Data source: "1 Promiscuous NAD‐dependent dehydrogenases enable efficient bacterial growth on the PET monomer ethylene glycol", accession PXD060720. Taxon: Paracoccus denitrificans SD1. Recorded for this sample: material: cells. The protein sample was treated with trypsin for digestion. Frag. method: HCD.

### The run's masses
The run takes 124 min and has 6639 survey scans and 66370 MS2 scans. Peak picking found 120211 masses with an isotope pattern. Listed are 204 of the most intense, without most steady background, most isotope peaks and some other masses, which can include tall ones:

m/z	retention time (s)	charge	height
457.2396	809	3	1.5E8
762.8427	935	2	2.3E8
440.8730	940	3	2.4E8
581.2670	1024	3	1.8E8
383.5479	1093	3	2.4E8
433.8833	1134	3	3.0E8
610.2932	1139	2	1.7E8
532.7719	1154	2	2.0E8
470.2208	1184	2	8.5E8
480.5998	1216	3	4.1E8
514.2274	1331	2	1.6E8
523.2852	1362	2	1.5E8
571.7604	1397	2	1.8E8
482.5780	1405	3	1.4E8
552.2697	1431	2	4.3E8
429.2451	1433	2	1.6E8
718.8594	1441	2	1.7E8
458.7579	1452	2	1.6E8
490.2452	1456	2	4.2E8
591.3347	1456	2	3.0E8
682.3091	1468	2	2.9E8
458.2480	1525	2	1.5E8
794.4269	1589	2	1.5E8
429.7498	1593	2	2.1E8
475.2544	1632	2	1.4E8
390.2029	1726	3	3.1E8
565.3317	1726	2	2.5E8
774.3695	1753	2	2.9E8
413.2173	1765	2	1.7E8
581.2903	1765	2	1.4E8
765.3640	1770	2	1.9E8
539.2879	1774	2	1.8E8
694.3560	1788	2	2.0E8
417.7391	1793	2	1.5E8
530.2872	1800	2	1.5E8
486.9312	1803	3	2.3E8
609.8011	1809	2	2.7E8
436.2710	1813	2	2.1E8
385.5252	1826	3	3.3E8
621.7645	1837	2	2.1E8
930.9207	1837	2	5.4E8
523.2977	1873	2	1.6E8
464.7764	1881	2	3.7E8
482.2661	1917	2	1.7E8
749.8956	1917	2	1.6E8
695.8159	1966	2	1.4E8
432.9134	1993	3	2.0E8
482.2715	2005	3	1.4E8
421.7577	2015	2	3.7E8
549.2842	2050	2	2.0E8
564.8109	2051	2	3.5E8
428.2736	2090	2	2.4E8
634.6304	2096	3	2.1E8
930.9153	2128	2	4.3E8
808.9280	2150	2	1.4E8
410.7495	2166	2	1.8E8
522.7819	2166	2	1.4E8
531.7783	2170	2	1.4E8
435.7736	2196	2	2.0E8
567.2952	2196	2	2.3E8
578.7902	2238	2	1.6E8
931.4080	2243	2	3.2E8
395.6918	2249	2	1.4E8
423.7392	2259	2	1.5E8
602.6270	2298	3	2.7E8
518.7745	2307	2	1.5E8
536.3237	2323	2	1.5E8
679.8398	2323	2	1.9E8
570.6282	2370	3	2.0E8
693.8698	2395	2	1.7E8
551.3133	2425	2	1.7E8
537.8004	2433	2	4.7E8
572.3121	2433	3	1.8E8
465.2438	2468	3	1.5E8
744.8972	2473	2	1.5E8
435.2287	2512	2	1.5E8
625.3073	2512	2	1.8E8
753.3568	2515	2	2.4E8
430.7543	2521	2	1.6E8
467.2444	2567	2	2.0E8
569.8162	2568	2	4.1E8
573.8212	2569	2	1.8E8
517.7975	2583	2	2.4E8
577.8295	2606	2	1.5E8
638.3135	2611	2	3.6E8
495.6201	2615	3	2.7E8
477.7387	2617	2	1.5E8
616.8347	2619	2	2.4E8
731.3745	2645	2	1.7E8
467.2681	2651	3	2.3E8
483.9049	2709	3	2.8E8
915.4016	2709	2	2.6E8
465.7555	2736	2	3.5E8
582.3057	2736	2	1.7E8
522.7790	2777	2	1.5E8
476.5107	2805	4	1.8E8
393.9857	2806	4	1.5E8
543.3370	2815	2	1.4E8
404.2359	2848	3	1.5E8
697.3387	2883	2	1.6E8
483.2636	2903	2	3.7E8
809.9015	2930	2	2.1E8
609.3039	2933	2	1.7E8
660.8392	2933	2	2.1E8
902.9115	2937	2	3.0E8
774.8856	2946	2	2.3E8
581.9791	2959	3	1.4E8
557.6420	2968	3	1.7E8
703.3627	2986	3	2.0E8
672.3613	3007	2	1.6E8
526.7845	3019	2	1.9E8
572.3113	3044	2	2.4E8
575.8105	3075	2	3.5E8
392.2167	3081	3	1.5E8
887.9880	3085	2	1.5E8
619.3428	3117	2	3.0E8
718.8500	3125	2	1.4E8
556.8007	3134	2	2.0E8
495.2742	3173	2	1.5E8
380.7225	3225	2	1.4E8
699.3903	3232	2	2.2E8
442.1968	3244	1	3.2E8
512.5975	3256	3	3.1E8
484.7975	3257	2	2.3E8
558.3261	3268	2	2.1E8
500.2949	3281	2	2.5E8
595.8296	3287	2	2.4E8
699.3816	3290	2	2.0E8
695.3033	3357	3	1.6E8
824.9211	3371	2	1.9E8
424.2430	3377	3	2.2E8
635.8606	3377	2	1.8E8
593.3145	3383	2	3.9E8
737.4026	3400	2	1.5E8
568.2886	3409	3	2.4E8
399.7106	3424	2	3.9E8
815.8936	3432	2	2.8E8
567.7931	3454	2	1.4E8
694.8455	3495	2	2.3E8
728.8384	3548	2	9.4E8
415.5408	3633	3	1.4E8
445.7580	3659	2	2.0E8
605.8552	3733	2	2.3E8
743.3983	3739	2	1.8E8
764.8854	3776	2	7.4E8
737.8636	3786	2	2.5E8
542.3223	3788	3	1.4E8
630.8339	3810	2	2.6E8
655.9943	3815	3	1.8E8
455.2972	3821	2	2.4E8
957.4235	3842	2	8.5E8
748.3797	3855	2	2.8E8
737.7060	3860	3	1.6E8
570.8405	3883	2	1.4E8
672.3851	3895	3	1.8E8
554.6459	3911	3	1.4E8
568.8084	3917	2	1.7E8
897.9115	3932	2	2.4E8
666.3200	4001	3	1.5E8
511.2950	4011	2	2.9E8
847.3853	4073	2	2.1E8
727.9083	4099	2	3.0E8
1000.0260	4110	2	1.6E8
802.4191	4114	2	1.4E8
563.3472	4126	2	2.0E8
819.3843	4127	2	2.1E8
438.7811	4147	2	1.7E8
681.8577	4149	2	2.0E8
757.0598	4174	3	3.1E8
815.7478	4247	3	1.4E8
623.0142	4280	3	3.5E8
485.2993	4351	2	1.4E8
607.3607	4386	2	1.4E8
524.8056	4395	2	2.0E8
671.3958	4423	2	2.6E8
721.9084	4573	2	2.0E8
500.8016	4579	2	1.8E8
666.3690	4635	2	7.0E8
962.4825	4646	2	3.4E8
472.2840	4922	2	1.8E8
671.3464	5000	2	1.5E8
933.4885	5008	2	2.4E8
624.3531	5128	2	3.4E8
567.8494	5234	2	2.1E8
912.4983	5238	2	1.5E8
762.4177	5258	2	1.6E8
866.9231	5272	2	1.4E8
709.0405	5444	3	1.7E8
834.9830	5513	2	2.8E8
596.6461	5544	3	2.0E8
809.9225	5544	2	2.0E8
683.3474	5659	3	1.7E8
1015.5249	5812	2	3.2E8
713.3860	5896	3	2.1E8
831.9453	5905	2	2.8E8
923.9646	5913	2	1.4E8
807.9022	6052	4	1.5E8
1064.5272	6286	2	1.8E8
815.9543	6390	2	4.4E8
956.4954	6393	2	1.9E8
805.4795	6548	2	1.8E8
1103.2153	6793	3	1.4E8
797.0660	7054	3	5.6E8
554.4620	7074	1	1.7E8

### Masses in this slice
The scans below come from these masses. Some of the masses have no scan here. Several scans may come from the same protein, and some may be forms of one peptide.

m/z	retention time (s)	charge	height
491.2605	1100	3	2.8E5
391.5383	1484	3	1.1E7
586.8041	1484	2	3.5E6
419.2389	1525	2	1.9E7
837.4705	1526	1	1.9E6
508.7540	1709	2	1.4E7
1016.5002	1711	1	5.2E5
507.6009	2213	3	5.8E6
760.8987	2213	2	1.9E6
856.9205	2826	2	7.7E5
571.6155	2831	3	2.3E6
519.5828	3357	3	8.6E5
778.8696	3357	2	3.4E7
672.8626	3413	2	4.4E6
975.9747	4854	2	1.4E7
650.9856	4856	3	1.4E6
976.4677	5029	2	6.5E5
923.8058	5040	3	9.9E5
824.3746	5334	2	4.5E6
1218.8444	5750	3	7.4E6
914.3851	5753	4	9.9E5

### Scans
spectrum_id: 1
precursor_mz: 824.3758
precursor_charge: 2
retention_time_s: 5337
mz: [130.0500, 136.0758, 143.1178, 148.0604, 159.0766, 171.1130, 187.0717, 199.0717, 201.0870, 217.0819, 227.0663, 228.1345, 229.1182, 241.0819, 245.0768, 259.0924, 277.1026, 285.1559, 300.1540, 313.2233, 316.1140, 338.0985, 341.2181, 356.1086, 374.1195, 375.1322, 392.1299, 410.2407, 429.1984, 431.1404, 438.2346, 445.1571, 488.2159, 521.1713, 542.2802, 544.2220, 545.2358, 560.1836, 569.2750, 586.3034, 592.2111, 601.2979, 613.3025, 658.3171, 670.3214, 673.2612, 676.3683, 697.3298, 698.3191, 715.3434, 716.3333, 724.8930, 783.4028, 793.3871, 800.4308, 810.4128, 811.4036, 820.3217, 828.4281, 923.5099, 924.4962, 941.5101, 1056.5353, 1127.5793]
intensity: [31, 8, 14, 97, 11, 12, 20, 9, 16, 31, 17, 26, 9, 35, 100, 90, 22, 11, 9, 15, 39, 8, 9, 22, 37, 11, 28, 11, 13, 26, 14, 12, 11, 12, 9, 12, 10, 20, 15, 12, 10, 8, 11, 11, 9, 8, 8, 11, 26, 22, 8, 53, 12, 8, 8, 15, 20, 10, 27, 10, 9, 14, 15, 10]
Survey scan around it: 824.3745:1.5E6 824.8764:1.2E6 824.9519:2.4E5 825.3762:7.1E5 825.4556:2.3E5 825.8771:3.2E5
Rank 1: GLGLNMELLDAEDEE (99%)
Source protein: DNA-directed RNA polymerase subunit beta (rpoB, A1B015)
Identified fragments: 130.05 [y1-H2O], 143.12 [a2], 148.06 [y1], 159.08 [int DA-CO], 171.11 [b2], 187.07 [int DA], 201.09 [int AE], 217.08 [int ED-CO], 227.07 [int ED-H2O], 228.13 [b3], 229.12 [int LD], 245.08 [int ED], 259.09 [y2-H2O], 277.10 [y2], 285.16 [int GLN], 300.15 [int LDA], 313.22 [a4], 316.11 [int DAE], 341.22 [b4], 374.12 [y3-H2O], 375.13 [int NME], 392.13 [y3], 429.20 [int LDAE], 431.14 [int DAED], 438.23 [b5-NH3], 445.16 [int AEDE], 488.22 [int LNME], 521.17 [y4], 569.28 [b6-NH3], 586.30 [b6], 592.21 [y5], 697.33 [b7-H2O], 698.32 [b7-NH3], 715.34 [b7], 800.43 [a8], 810.41 [b8-H2O], 811.40 [b8-NH3], 820.32 [y7], 828.43 [b8], 923.51 [b9-H2O], 941.51 [b9], 1056.54 [b10], 1127.58 [b11]

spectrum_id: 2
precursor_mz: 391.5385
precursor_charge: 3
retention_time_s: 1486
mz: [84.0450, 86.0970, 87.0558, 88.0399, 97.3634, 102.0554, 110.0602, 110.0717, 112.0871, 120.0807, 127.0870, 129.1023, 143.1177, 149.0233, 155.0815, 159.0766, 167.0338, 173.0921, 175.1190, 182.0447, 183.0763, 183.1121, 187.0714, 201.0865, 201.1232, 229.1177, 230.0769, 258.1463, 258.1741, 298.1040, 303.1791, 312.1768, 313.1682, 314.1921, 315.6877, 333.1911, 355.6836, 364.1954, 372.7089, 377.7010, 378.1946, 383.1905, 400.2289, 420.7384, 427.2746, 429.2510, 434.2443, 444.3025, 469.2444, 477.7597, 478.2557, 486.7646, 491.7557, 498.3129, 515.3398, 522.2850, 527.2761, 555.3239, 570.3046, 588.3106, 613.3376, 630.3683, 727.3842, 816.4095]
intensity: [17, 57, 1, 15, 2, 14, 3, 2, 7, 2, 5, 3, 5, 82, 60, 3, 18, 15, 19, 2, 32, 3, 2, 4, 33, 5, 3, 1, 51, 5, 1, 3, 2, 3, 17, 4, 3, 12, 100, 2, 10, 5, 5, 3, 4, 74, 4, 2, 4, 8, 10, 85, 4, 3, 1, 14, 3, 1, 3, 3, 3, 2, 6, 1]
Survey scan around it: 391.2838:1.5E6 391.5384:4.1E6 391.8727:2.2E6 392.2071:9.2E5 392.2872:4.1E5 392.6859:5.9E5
Rank 1: EADINDALRR (99%)
Source protein: DNA-directed RNA polymerase subunit beta (rpoB, A1B015)
Identified fragments: 84.05 [immonium E-H2O], 86.10 [immonium L/I], 87.06 [immonium N], 88.04 [immonium D], 102.06 [a1], 112.09 [immonium R-NH3], 159.08 [int AD-CO], 173.09 [a2], 175.12 [y1], 183.08 [b2-H2O], 187.07 [int AD], 201.09 [b2], 201.12 [int DI-CO], 229.12 [int DI], 230.08 [int ND], 258.17 [y4²⁺], 298.10 [b3-H2O], 314.19 [y2-NH3], 315.69 [y5²⁺], 364.20 [y6-NH3²⁺], 372.71 [y6²⁺], 420.74 [y7-NH3²⁺], 427.27 [y3-NH3], 429.25 [y7²⁺], 444.30 [y3], 477.76 [y8-H2O²⁺], 478.26 [y8-NH3²⁺], 486.76 [y8²⁺], 498.31 [y4-NH3], 515.34 [y4], 522.29 [y9²⁺], 613.34 [y5-NH3], 630.37 [y5], 727.38 [y6-NH3]

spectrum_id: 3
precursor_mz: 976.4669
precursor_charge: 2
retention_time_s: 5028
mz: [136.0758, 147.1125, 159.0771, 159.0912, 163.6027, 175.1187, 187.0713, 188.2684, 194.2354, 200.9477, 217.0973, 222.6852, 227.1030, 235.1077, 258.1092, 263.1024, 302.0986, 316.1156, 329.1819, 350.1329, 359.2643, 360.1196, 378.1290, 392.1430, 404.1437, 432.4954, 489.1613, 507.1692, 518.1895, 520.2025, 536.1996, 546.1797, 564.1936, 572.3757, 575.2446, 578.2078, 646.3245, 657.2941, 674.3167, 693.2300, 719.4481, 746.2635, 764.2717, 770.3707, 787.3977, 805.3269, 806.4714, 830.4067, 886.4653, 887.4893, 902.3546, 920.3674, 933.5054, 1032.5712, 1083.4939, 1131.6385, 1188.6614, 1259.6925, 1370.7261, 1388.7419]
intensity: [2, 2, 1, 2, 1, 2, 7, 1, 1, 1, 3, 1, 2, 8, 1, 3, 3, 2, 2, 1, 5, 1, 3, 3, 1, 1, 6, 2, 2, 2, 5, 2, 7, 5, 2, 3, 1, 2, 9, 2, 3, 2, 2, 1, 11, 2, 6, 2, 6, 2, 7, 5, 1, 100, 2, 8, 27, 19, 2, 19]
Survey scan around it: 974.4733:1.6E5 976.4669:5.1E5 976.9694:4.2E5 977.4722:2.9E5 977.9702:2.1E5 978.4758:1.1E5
Rank 1: GEDN(+0.98)FEAGVPESFNVLVK (95%)
Source protein: DNA-directed RNA polymerase subunit beta (rpoB, A1B015)
Identified fragments: 147.11 [y1], 159.08 [a2], 187.07 [b2], 217.10 [int SF-H2O], 227.10 [int PE], 235.11 [int SF], 258.11 [int EAG], 263.10 [int N(+0.98)F], 302.10 [b3], 359.26 [y3], 378.13 [int DN(+0.98)F], 392.14 [int N(+0.98)FE], 507.17 [int EDN(+0.98)F], 536.20 [a5], 546.18 [b5-H2O], 564.19 [b5], 572.38 [y5], 575.24 [int PESFN], 674.32 [int PESFNV], 693.23 [b6], 719.45 [y6], 746.26 [b7-H2O], 764.27 [b7], 806.47 [y7], 902.35 [b9-H2O], 920.37 [b9], 1032.57 [y9], 1131.64 [y10], 1188.66 [y11], 1259.69 [y12], 1370.73 [y13-H2O], 1388.74 [y13]

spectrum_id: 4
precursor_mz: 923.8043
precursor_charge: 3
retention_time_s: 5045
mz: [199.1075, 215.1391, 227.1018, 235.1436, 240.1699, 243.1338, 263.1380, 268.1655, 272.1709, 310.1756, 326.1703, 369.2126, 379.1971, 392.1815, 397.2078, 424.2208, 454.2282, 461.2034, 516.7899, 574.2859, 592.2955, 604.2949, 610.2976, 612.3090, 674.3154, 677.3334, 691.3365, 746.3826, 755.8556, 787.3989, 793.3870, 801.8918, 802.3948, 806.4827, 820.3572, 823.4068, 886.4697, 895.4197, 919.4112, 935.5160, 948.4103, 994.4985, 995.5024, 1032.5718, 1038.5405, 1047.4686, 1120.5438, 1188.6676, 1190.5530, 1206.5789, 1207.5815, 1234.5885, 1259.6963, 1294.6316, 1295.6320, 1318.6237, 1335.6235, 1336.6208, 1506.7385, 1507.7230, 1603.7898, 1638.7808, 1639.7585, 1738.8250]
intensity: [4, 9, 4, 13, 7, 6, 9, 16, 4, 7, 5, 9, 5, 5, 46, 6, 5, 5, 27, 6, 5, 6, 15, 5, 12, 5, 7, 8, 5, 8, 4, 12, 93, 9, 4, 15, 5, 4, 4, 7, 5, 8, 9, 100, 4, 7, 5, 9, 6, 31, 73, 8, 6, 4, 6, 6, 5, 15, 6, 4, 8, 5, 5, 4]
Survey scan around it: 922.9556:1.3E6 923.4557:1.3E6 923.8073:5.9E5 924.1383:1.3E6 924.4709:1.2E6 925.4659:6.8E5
Against scan 3, the neutral mass is about 817.47 Da heavier. Shared peaks include scan 3's y7, y9, y11 and y12.
Rank 1: VYESIVKGEDNFEAGVPESFNVLVK (99%)
Source protein: DNA-directed RNA polymerase subunit beta (rpoB, A1B015)
Identified fragments: 235.14 [a2], 263.14 [b2], 326.17 [int VPE], 392.18 [b3], 461.20 [b4-H2O], 516.79 [y9²⁺], 574.29 [b5-H2O], 592.30 [b5], 674.32 [int PESFNV], 691.34 [b12²⁺], 755.86 [b13²⁺], 806.48 [y7], 935.52 [y8], 1032.57 [y9], 1120.54 [b10], 1188.67 [y11], 1234.59 [b11], 1259.70 [y12], 1638.78 [b15]
Likely also present: ELPGLEPDGDLVWNYK (2+), giving 243.13 [b2], 310.18 [y2], 397.21 [b4], 424.22 [y3], 610.30 [y4], 994.50 [y8], 1206.58 [y10], 1335.62 [y11]

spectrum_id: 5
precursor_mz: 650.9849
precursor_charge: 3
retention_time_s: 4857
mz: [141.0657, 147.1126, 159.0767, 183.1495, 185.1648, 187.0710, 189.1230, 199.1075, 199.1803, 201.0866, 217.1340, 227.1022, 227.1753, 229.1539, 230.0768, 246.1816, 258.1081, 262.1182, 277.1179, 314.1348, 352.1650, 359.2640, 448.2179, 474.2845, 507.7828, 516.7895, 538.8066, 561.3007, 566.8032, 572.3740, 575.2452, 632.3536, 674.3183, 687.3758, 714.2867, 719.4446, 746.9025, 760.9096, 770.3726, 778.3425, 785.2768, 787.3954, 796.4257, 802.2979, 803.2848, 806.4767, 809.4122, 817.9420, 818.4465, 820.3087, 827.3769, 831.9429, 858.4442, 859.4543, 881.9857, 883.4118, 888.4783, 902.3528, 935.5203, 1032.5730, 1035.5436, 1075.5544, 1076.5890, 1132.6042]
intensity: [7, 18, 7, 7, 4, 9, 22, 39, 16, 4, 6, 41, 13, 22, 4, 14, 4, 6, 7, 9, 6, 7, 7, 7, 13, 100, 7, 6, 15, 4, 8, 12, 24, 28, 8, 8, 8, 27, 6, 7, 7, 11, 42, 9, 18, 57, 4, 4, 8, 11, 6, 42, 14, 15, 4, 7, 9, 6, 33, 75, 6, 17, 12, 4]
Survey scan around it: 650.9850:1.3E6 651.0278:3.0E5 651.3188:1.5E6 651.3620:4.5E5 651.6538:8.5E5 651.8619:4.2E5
Against scan 3, this peptide measures about 0.99 Da lighter. The peaks in common include scan 3's b2, y1, y3, y5, y6, y7 and y9.
Rank 1: GEDNFEAGVPESFNVLVK (99%)
Source protein: DNA-directed RNA polymerase subunit beta (rpoB, A1B015)
Identified fragments: 147.11 [y1], 159.08 [a2], 187.07 [b2], 199.11 [int PE-CO], 201.09 [int EA], 227.10 [int PE], 229.15 [y2-NH3], 230.08 [int DN], 246.18 [y2], 258.11 [int EAG], 262.12 [int NF], 277.12 [int FE], 314.13 [int PES], 359.26 [y3], 448.22 [int SFNV], 507.78 [y9-H2O²⁺], 516.79 [y9²⁺], 572.37 [y5], 575.25 [int PESFN], 674.32 [int PESFNV], 719.44 [y6], 802.30 [b8-H2O], 803.28 [b8-NH3], 806.48 [y7], 820.31 [b8], 902.35 [b9-NH3], 935.52 [y8], 1032.57 [y9]

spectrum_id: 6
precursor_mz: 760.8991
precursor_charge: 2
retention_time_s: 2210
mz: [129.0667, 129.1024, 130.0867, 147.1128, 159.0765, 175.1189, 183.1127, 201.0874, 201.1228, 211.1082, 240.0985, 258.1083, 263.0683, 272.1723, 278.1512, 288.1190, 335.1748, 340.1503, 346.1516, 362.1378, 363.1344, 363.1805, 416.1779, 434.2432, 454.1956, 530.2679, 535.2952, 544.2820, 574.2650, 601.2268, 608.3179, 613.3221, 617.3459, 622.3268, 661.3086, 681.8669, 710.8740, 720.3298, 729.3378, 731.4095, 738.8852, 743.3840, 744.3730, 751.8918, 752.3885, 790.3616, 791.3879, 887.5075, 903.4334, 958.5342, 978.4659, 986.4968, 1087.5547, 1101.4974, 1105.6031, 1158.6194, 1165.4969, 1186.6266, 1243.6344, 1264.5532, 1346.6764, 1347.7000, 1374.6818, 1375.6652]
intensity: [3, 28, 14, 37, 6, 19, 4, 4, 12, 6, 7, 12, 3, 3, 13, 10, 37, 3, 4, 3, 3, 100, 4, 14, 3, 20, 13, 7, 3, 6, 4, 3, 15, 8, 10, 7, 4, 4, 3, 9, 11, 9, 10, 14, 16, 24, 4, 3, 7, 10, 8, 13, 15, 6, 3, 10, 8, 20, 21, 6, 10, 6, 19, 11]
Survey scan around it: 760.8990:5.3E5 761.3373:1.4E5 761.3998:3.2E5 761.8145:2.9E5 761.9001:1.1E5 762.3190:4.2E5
Rank 1: TGEQFARPVTVGMK (99%)
Source protein: DNA-directed RNA polymerase subunit beta (rpoB, A1B015)
Identified fragments: 129.10 [y1-H2O], 130.09 [y1-NH3], 147.11 [y1], 159.08 [b2], 183.11 [int VT-H2O], 201.12 [int VT], 240.10 [int EQ-H2O], 258.11 [int EQ], 278.15 [y2], 288.12 [b3], 335.17 [y3], 416.18 [b4], 434.24 [y4], 535.30 [y5], 544.28 [b10²⁺], 613.32 [b12-H2O²⁺], 617.35 [y11²⁺], 622.33 [b12²⁺], 681.87 [y12²⁺], 731.41 [y7], 751.89 [precursor-H2O²⁺], 752.39 [precursor-NH3²⁺], 887.51 [y8], 958.53 [y9], 986.50 [b9], 1087.55 [b10], 1105.60 [y10], 1158.62 [a11], 1186.63 [b11], 1243.63 [b12], 1374.68 [b13]

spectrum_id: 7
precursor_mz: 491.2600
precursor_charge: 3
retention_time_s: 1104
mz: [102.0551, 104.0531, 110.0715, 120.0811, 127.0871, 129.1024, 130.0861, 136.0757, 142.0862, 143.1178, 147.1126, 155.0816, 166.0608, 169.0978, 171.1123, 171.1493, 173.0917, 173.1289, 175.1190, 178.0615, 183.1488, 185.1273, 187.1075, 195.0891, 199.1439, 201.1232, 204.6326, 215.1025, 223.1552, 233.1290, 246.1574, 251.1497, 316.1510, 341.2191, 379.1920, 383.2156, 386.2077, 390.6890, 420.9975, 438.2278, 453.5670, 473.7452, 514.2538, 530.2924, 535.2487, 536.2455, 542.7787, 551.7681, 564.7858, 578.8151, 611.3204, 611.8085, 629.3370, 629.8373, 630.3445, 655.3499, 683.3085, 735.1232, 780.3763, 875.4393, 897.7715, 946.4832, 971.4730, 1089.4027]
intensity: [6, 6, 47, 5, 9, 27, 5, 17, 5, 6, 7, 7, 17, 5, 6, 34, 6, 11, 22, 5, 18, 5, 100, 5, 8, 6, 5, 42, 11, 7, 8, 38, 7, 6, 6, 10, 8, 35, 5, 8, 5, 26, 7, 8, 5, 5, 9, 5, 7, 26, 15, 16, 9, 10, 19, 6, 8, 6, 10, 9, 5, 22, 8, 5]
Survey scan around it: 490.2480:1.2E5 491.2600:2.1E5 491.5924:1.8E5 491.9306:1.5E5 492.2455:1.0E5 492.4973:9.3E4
Rank 1: LHHLVDDKMHAR (90%)
Source protein: DNA-directed RNA polymerase subunit beta (rpoB, A1B015)
Identified fragments: 104.05 [immonium M], 110.07 [immonium H], 175.12 [y1], 223.16 [a2], 246.16 [y2], 251.15 [b2], 379.19 [y6²⁺], 383.22 [y3], 514.25 [y4], 542.78 [y9²⁺], 611.32 [y10²⁺], 971.47 [y8]

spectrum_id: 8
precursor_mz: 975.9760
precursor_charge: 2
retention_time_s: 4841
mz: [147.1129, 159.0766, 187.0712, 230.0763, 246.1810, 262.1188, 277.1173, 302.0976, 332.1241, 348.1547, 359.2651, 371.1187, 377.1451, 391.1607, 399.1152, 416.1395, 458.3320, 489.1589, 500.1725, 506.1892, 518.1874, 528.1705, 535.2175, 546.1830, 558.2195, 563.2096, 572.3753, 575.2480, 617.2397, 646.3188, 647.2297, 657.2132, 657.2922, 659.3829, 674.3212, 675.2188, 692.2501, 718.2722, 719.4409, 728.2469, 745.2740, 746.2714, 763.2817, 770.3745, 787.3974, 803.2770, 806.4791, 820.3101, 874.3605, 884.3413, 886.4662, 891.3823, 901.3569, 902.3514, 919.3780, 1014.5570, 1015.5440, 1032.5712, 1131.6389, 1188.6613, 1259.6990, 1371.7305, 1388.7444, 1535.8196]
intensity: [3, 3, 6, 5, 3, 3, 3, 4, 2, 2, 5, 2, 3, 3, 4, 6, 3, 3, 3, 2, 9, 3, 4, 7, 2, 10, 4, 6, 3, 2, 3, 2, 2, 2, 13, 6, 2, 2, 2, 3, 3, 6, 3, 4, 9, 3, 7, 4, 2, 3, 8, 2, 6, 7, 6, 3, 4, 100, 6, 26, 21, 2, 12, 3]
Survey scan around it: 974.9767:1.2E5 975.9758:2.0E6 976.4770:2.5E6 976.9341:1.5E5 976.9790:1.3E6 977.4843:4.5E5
Same neutral mass as scan 5, at another charge and at about the same time. Recurring here: scan 5's b8, y1, y2, y3, y5, y6, y7 and y9.
Rank 1: GEDNFEAGVPESFNVLVK (99%)
Source protein: DNA-directed RNA polymerase subunit beta (rpoB, A1B015)
Identified fragments: 147.11 [y1], 159.08 [a2], 187.07 [b2], 230.08 [int DN], 246.18 [y2], 262.12 [int NF], 277.12 [int FE], 302.10 [b3], 348.15 [int FEA], 359.27 [y3], 377.15 [int DNF], 391.16 [int NFE], 399.12 [b4-NH3], 416.14 [b4], 458.33 [y4], 506.19 [int EDNF], 535.22 [a5], 546.18 [b5-NH3], 563.21 [b5], 572.38 [y5], 575.25 [int PESFN], 675.22 [b6-NH3], 692.25 [b6], 719.44 [y6], 745.27 [b7-H2O], 763.28 [b7], 803.28 [b8-NH3], 806.48 [y7], 820.31 [b8], 891.38 [a9], 902.35 [b9-NH3], 919.38 [b9], 1014.56 [y9-H2O], 1015.54 [y9-NH3], 1032.57 [y9], 1131.64 [y10], 1188.66 [y11], 1259.70 [y12], 1388.74 [y13], 1535.82 [y14]

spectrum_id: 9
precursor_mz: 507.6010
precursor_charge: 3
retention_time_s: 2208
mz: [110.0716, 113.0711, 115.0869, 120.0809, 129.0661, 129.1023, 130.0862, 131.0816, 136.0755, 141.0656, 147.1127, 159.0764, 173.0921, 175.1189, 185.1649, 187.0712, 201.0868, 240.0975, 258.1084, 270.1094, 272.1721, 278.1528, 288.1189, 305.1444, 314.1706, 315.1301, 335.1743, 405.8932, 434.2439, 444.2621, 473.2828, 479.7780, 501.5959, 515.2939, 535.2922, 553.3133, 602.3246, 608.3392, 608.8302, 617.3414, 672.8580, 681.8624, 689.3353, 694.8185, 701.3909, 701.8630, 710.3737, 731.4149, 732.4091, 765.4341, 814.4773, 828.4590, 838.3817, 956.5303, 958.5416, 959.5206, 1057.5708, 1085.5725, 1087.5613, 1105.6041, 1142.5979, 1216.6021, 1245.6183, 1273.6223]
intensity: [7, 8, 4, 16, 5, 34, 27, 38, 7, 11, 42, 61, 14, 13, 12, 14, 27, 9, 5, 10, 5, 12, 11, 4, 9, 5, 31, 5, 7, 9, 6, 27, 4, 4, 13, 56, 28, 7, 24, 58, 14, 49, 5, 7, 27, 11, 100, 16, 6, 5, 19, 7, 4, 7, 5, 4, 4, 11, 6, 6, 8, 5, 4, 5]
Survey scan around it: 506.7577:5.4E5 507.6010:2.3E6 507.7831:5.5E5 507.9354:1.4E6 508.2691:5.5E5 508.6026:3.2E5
Same neutral mass as scan 6, at another charge and at about the same time. The peaks in common include scan 6's y2, y3, y4, y5, y7, y9, y11²⁺ and y12²⁺.
Rank 1: TGEQFARPVTVGMK (99%)
Source protein: DNA-directed RNA polymerase subunit beta (rpoB, A1B015)
Identified fragments: 120.08 [immonium F], 129.10 [y1-H2O], 130.09 [y1-NH3], 131.08 [a2], 141.07 [b2-H2O], 147.11 [y1], 159.08 [b2], 187.07 [int GE], 240.10 [int EQ-H2O], 258.11 [int EQ], 270.11 [b3-H2O], 278.15 [y2], 288.12 [b3], 315.13 [int GEQ], 335.17 [y3], 434.24 [y4], 444.26 [y8²⁺], 479.78 [y9²⁺], 501.60 [precursor-H2O³⁺], 535.29 [y5], 553.31 [y10²⁺], 608.34 [y11-H2O²⁺], 608.83 [y11-NH3²⁺], 617.34 [y11²⁺], 672.86 [y12-H2O²⁺], 681.86 [y12²⁺], 701.86 [y13-NH3²⁺], 710.37 [y13²⁺], 731.41 [y7], 958.54 [y9], 1087.56 [b10]

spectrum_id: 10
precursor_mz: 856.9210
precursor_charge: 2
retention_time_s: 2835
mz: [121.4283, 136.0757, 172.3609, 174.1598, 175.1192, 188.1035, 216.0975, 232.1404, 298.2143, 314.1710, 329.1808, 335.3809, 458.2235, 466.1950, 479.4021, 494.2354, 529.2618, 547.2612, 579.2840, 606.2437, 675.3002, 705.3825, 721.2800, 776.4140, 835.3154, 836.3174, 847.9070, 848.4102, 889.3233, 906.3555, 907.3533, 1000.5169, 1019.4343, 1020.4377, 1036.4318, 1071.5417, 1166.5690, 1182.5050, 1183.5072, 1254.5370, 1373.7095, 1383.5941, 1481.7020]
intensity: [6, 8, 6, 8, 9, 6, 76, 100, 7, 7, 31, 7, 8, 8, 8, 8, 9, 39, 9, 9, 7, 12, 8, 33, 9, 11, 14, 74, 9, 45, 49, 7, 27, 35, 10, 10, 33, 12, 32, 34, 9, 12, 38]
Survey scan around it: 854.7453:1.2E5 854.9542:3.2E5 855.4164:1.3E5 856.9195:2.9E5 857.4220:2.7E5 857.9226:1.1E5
Rank 1: RAGFDTSGQSIVFDGR (90%)
Source protein: DNA-directed RNA polymerase subunit beta (rpoB, A1B015)
Identified fragments: 175.12 [y1], 232.14 [y2], 329.18 [int QSI], 494.24 [y4], 547.26 [b5], 848.41 [precursor-NH3²⁺], 1166.57 [y11], 1481.70 [b14]

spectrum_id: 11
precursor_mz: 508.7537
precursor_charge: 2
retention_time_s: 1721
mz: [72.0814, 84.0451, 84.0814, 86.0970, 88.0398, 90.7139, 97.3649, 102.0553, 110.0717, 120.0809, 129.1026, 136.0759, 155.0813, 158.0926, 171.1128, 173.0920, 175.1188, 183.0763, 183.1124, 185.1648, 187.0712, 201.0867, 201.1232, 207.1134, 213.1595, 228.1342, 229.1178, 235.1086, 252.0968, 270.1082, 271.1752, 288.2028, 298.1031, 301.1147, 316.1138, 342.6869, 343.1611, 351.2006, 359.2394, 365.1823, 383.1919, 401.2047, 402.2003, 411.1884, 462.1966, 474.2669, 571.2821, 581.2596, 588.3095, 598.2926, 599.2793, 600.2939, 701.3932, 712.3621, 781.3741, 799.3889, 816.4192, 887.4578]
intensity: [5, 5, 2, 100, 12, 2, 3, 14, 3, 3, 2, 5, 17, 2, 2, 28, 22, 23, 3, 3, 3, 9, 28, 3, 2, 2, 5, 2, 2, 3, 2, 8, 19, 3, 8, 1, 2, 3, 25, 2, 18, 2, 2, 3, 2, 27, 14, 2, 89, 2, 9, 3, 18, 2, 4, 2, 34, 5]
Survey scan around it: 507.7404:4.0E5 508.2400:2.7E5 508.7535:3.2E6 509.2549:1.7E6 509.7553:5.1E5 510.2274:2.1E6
Relative to scan 2, the neutral mass is about 156.10 Da lighter. Recurring here: that scan's b2 and y1. Moved by the same mass, divided by the ion's charge: scan 2's y3 to 288.20 (y2 here), y4 to 359.24 (y3 here), y5 to 474.27 (y4 here), y7²⁺ to 351.20 (y6²⁺ here).
Rank 1: EADINDALR (99%)
Source protein: DNA-directed RNA polymerase subunit beta (rpoB, A1B015)
Identified fragments: 84.05 [immonium E-H2O], 86.10 [immonium L/I], 88.04 [immonium D], 102.06 [a1], 158.09 [y1-NH3], 173.09 [a2], 175.12 [y1], 183.08 [b2-H2O], 187.07 [int AD], 201.09 [b2], 201.12 [int DI-CO], 228.13 [int IN], 229.12 [int DI], 271.18 [y2-NH3], 288.20 [y2], 298.10 [b3-H2O], 301.11 [int NDA], 316.11 [b3], 342.69 [y6-NH3²⁺], 343.16 [int DIN], 351.20 [y6²⁺], 359.24 [y3], 411.19 [b4-H2O], 474.27 [y4], 571.28 [y5-NH3], 588.31 [y5], 701.39 [y6], 799.39 [y7-NH3], 816.42 [y7], 887.46 [y8]

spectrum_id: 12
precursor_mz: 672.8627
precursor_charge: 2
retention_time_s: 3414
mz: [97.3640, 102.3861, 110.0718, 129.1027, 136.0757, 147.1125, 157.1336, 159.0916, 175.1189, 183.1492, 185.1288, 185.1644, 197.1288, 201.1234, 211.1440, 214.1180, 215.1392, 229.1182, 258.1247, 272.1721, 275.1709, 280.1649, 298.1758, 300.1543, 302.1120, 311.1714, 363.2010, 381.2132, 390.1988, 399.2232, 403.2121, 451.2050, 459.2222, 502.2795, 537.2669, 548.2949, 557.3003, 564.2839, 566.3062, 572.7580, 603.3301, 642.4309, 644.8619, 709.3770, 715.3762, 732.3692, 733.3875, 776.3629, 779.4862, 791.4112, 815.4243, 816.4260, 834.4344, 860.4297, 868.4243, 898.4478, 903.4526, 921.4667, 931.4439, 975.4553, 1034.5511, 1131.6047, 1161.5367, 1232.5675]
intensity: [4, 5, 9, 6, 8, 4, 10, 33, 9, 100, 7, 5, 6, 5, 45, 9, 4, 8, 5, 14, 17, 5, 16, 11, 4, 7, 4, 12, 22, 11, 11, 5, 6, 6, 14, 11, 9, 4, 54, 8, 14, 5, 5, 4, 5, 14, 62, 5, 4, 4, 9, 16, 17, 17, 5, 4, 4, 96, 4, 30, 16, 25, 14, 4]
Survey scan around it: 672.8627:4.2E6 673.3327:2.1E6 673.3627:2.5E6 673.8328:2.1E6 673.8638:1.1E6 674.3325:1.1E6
Rank 1: GGVPISTPVFDGAK (99%)
Source protein: DNA-directed RNA polymerase subunit beta (rpoB, A1B015)
Identified fragments: 129.10 [y1-H2O], 147.11 [y1], 183.15 [int PI-CO], 197.13 [int VP], 201.12 [y2-NH3], 211.14 [int PI], 214.12 [b3], 275.17 [y3], 280.16 [int PIS-H2O], 298.18 [int PIS], 311.17 [b4], 390.20 [y4], 399.22 [int PIST], 459.22 [int PVFD], 537.27 [y5], 557.30 [y11-H2O²⁺], 566.31 [y11²⁺], 715.38 [y7-H2O], 733.39 [y7], 816.43 [y8-H2O], 834.43 [y8], 903.45 [y9-H2O], 921.47 [y9], 1034.55 [y10], 1131.60 [y11]
Likely also present: LAWDQETVMPR (2+), giving 175.12 [y1], 185.13 [b2], 272.17 [y2], 403.21 [y3], 502.28 [y4], 603.33 [y5], 732.37 [y6], 860.43 [y7], 975.46 [y8], 1161.54 [y9], 1232.57 [y10]

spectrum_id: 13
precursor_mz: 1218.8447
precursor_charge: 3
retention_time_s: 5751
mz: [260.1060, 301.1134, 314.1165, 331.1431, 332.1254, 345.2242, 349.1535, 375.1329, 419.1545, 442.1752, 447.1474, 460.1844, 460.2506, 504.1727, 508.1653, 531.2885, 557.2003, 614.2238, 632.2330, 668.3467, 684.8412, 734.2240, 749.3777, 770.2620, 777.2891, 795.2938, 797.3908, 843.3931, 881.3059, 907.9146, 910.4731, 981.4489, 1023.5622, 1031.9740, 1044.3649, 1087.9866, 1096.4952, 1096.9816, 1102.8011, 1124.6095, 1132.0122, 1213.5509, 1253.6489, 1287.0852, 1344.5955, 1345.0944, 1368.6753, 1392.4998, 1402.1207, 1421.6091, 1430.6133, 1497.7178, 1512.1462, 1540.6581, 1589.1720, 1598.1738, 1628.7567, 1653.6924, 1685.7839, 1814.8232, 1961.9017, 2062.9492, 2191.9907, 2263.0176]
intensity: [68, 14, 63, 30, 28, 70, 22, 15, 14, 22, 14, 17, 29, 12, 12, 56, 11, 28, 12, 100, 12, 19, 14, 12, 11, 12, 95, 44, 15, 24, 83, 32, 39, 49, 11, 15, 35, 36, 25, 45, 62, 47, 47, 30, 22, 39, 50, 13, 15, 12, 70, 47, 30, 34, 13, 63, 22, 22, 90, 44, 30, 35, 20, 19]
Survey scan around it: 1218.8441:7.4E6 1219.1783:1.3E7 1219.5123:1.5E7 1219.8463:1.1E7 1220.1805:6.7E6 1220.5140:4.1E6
Rank 1: EAMQN(+0.98)GYGDDFYAETFEGMEDETLLEHADAVR (99%)
Source protein: DNA-directed RNA polymerase subunit beta (rpoB, A1B015)
Identified fragments: 260.11 [int MQ], 301.11 [int QN(+0.98)G], 314.12 [b3-H2O], 331.14 [int AMQ], 332.13 [b3], 345.22 [y3], 375.13 [int MQN(+0.98)], 442.18 [b4-H2O], 460.18 [b4], 460.25 [y4], 531.29 [y5], 557.20 [b5-H2O], 614.22 [b6-H2O], 632.23 [b6], 668.35 [y6], 684.84 [y12²⁺], 777.29 [b7-H2O], 795.29 [b7], 797.39 [y7], 843.39 [y15²⁺], 907.91 [y16²⁺], 910.47 [y8], 981.45 [y17²⁺], 1023.56 [y9], 1031.97 [y18²⁺], 1087.99 [y19-NH3²⁺], 1096.50 [y19²⁺], 1124.61 [y10], 1132.01 [y20²⁺], 1213.55 [y21²⁺], 1253.65 [y11], 1287.09 [y22²⁺], 1344.60 [y23²⁺], 1345.09 [y23²⁺+i], 1368.68 [y12], 1392.50 [b12], 1421.61 [y25-H2O²⁺], 1430.61 [y25²⁺], 1497.72 [y13], 1512.15 [y26²⁺], 1540.66 [y27²⁺], 1589.17 [y28-H2O²⁺], 1598.17 [y28²⁺], 1628.76 [y14], 1653.69 [y29-NH3²⁺], 1685.78 [y15], 1814.82 [y16], 1961.90 [y17], 2062.95 [y18], 2191.99 [y19], 2263.02 [y20]

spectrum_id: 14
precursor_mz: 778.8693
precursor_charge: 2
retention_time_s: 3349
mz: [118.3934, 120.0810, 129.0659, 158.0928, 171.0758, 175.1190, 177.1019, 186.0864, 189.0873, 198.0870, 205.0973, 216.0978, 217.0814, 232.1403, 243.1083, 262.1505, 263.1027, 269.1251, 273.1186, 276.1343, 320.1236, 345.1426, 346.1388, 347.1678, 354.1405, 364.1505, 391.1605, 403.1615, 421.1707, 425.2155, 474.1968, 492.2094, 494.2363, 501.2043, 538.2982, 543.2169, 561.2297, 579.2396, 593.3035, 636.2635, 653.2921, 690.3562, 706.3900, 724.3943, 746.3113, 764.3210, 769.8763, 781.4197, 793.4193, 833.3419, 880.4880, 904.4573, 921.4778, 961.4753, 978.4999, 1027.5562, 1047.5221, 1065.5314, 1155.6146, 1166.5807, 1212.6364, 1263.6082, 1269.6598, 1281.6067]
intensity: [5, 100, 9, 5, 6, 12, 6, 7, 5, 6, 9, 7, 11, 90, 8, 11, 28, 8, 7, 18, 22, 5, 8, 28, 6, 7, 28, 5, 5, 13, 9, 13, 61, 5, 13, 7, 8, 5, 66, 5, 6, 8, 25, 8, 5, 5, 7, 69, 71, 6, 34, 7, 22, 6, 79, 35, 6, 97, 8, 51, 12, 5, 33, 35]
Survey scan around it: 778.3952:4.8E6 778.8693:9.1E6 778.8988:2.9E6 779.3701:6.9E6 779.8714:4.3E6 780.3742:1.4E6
Compared with scan 10, this peptide measures about 156.10 Da lighter. Recurring here: that scan's y1, y2, y4 and y11. Shifted by that mass: that scan's b5 to 391.16 (b4 here).
Rank 1: AGFDTSGQSIVFDGR (99%)
Source protein: DNA-directed RNA polymerase subunit beta (rpoB, A1B015)
Identified fragments: 120.08 [immonium F], 129.07 [b2], 158.09 [y1-NH3], 171.08 [int TS-H2O], 175.12 [y1], 177.10 [int GF-CO], 186.09 [int GQ], 189.09 [int TS], 198.09 [int QS-H2O], 205.10 [int GF], 216.10 [int QS], 217.08 [int DT], 232.14 [y2], 263.10 [int FD], 273.12 [int SGQ], 276.13 [b3], 320.12 [int GFD], 346.14 [int FDT-H2O], 347.17 [y3], 364.15 [int FDT], 391.16 [b4], 421.17 [int GFDT], 474.20 [b5-H2O], 492.21 [b5], 494.24 [y4], 561.23 [b6-H2O], 579.24 [b6], 593.30 [y5], 636.26 [b7], 706.39 [y6], 746.31 [b8-H2O], 764.32 [b8], 793.42 [y7], 833.34 [b9-H2O], 904.46 [y8-NH3], 921.48 [y8], 961.48 [y9-NH3], 978.50 [y9], 1047.52 [y10-H2O], 1065.53 [y10], 1166.58 [y11], 1281.61 [y12]
Likely also present: ASQGGQFVGSVLYSR (2+), giving 262.15 [y2], 425.22 [y3], 538.30 [y4], 724.39 [y6], 781.42 [y7], 880.49 [y8], 1027.56 [y9], 1155.61 [y10], 1212.64 [y11], 1269.66 [y12]

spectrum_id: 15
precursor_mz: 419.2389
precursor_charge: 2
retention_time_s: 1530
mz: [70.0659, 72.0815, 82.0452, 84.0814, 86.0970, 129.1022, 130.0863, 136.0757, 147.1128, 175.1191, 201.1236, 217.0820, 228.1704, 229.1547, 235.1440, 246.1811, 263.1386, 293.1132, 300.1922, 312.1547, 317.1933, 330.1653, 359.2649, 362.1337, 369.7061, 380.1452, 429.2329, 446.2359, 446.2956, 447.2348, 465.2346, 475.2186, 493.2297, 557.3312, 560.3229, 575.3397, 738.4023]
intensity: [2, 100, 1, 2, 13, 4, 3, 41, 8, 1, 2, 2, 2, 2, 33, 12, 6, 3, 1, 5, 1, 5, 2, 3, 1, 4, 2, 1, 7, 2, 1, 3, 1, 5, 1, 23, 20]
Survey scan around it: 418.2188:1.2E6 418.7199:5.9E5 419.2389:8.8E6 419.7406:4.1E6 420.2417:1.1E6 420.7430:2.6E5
Rank 1: VYESIVK (99%)
Source protein: DNA-directed RNA polymerase subunit beta (rpoB, A1B015)
Identified fragments: 72.08 [immonium V], 84.08 [immonium K-NH3], 86.10 [immonium L/I], 129.10 [y1-H2O], 130.09 [y1-NH3], 136.08 [immonium Y], 147.11 [y1], 201.12 [int SI], 217.08 [int ES], 228.17 [y2-H2O], 229.15 [y2-NH3], 235.14 [a2], 246.18 [y2], 263.14 [b2], 293.11 [int YE], 300.19 [int SIV], 312.15 [int ESI-H2O], 330.17 [int ESI], 359.26 [y3], 362.13 [int YES-H2O], 369.71 [y6²⁺], 380.15 [int YES], 429.23 [int ESIV], 446.30 [y4], 493.23 [int YESI], 557.33 [y5-H2O], 575.34 [y5], 738.40 [y6]

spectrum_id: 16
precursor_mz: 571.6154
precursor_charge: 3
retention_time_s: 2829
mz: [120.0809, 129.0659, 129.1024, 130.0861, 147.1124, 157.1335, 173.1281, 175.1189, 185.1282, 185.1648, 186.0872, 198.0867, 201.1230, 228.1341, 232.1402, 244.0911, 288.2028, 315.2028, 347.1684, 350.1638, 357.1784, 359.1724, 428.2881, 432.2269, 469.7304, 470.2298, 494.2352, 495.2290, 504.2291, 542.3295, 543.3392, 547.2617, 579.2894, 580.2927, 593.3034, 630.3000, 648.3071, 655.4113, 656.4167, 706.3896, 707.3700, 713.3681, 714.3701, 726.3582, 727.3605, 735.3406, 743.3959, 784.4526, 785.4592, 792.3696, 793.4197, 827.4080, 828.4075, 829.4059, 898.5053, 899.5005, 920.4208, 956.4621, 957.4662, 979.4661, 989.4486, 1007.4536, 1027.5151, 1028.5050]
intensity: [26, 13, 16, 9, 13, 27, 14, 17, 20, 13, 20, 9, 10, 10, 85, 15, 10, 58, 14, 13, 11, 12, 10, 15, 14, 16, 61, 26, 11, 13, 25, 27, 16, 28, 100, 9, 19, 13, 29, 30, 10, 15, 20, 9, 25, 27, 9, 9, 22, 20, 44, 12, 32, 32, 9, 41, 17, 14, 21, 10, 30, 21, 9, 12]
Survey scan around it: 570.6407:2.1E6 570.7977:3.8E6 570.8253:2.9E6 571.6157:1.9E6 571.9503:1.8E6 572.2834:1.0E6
Same neutral mass as scan 10, in a different charge state and at about the same time. The peaks in common include that scan's b5, y1, y2 and y4.
Rank 1: RAGFDTSGQSIVFDGR (99%)
Source protein: DNA-directed RNA polymerase subunit beta (rpoB, A1B015)
Identified fragments: 120.08 [immonium F], 129.07 [int AG], 173.13 [int SI-CO], 175.12 [y1], 186.09 [int GQ], 201.12 [int SI], 232.14 [y2], 347.17 [y3], 359.17 [b7-H2O²⁺], 494.24 [y4], 495.23 [b10-H2O²⁺], 504.23 [b10²⁺], 547.26 [b5], 593.30 [y5], 630.30 [b6-H2O], 648.31 [b6], 706.39 [y6], 735.34 [b7], 792.37 [b8], 793.42 [y7], 920.42 [b9], 989.45 [b10-H2O], 1007.45 [b10]

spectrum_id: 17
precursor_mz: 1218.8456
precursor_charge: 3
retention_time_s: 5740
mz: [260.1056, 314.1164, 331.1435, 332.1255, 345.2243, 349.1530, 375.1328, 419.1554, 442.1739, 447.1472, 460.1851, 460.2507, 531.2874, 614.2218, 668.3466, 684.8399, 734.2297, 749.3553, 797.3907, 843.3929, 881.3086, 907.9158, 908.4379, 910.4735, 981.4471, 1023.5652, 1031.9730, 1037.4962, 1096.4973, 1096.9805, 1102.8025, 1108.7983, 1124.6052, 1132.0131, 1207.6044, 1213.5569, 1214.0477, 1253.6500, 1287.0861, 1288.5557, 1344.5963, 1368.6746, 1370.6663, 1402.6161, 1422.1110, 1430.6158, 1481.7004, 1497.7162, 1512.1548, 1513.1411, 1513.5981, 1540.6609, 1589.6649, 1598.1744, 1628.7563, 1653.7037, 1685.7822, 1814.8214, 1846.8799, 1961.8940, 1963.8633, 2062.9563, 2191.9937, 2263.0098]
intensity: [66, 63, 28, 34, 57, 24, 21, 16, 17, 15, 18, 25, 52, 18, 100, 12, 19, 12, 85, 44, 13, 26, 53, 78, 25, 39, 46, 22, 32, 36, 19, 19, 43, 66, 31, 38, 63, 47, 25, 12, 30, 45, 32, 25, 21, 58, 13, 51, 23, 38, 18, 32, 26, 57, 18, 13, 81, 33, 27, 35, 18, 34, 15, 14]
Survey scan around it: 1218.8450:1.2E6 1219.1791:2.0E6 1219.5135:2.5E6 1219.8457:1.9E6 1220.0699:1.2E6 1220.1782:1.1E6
Same precursor as scan 13 and at about the same time. The peaks in common include scan 13's y20²⁺, y21²⁺, y22²⁺, y23²⁺, y25²⁺, y26²⁺, y27²⁺ and y28²⁺.
Rank 1: EAMQN(+0.98)GYGDDFYAETFEGMEDETLLEHADAVR (95%)
Source protein: DNA-directed RNA polymerase subunit beta (rpoB, A1B015)
Identified fragments: 260.11 [int MQ], 314.12 [b3-H2O], 331.14 [int AMQ], 332.13 [b3], 345.22 [y3], 375.13 [int MQN(+0.98)], 442.17 [b4-H2O], 460.19 [b4], 460.25 [y4], 531.29 [y5], 614.22 [b6-H2O], 668.35 [y6], 684.84 [y12²⁺], 749.36 [y13²⁺], 797.39 [y7], 843.39 [y15²⁺], 907.92 [y16²⁺], 910.47 [y8], 981.45 [y17²⁺], 1023.57 [y9], 1031.97 [y18²⁺], 1096.50 [y19²⁺], 1124.61 [y10], 1132.01 [y20²⁺], 1213.56 [y21²⁺], 1253.65 [y11], 1287.09 [y22²⁺], 1344.60 [y23²⁺], 1368.67 [y12], 1422.11 [y25-NH3²⁺], 1430.62 [y25²⁺], 1497.72 [y13], 1512.15 [y26²⁺], 1540.66 [y27²⁺], 1589.66 [y28-NH3²⁺], 1598.17 [y28²⁺], 1628.76 [y14], 1653.70 [y29-NH3²⁺], 1685.78 [y15], 1814.82 [y16], 1961.89 [y17], 2062.96 [y18], 2191.99 [y19], 2263.01 [y20]

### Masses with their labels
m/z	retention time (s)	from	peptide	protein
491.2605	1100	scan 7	LHHLVDDKMHAR	rpoB
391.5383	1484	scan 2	EADINDALRR	rpoB
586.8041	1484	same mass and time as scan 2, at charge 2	EADINDALRR	rpoB
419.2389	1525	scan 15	VYESIVK	rpoB
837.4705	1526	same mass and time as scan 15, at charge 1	VYESIVK	rpoB
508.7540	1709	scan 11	EADINDALR	rpoB
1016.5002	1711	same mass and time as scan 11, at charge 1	EADINDALR	rpoB
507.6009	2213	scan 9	TGEQFARPVTVGMK	rpoB
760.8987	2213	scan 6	TGEQFARPVTVGMK	rpoB
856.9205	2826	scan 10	RAGFDTSGQSIVFDGR	rpoB
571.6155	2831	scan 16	RAGFDTSGQSIVFDGR	rpoB
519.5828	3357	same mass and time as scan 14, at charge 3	AGFDTSGQSIVFDGR	rpoB
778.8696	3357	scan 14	AGFDTSGQSIVFDGR	rpoB
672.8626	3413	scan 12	GGVPISTPVFDGAK	rpoB
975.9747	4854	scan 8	GEDNFEAGVPESFNVLVK	rpoB
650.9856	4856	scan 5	GEDNFEAGVPESFNVLVK	rpoB
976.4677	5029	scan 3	GEDN(+0.98)FEAGVPESFNVLVK	rpoB
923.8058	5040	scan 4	VYESIVKGEDNFEAGVPESFNVLVK	rpoB
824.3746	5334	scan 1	GLGLNMELLDAEDEE	rpoB
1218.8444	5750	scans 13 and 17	EAMQN(+0.98)GYGDDFYAETFEGMEDETLLEHADAVR	rpoB
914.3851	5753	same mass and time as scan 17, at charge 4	EAMQN(+0.98)GYGDDFYAETFEGMEDETLLEHADAVR	rpoB

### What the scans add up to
- Scans 1, 2, 3, 4, 5, 6, 7, 8, 9, 10, 11, 12, 13, 14, 15, 16 and 17: 12 peptides of DNA-directed RNA polymerase subunit beta (rpoB, A1B015). These scans cover residues 1182-1266, 1271-1282, 1340-1364 and 1368-1382 of its 1382 residues.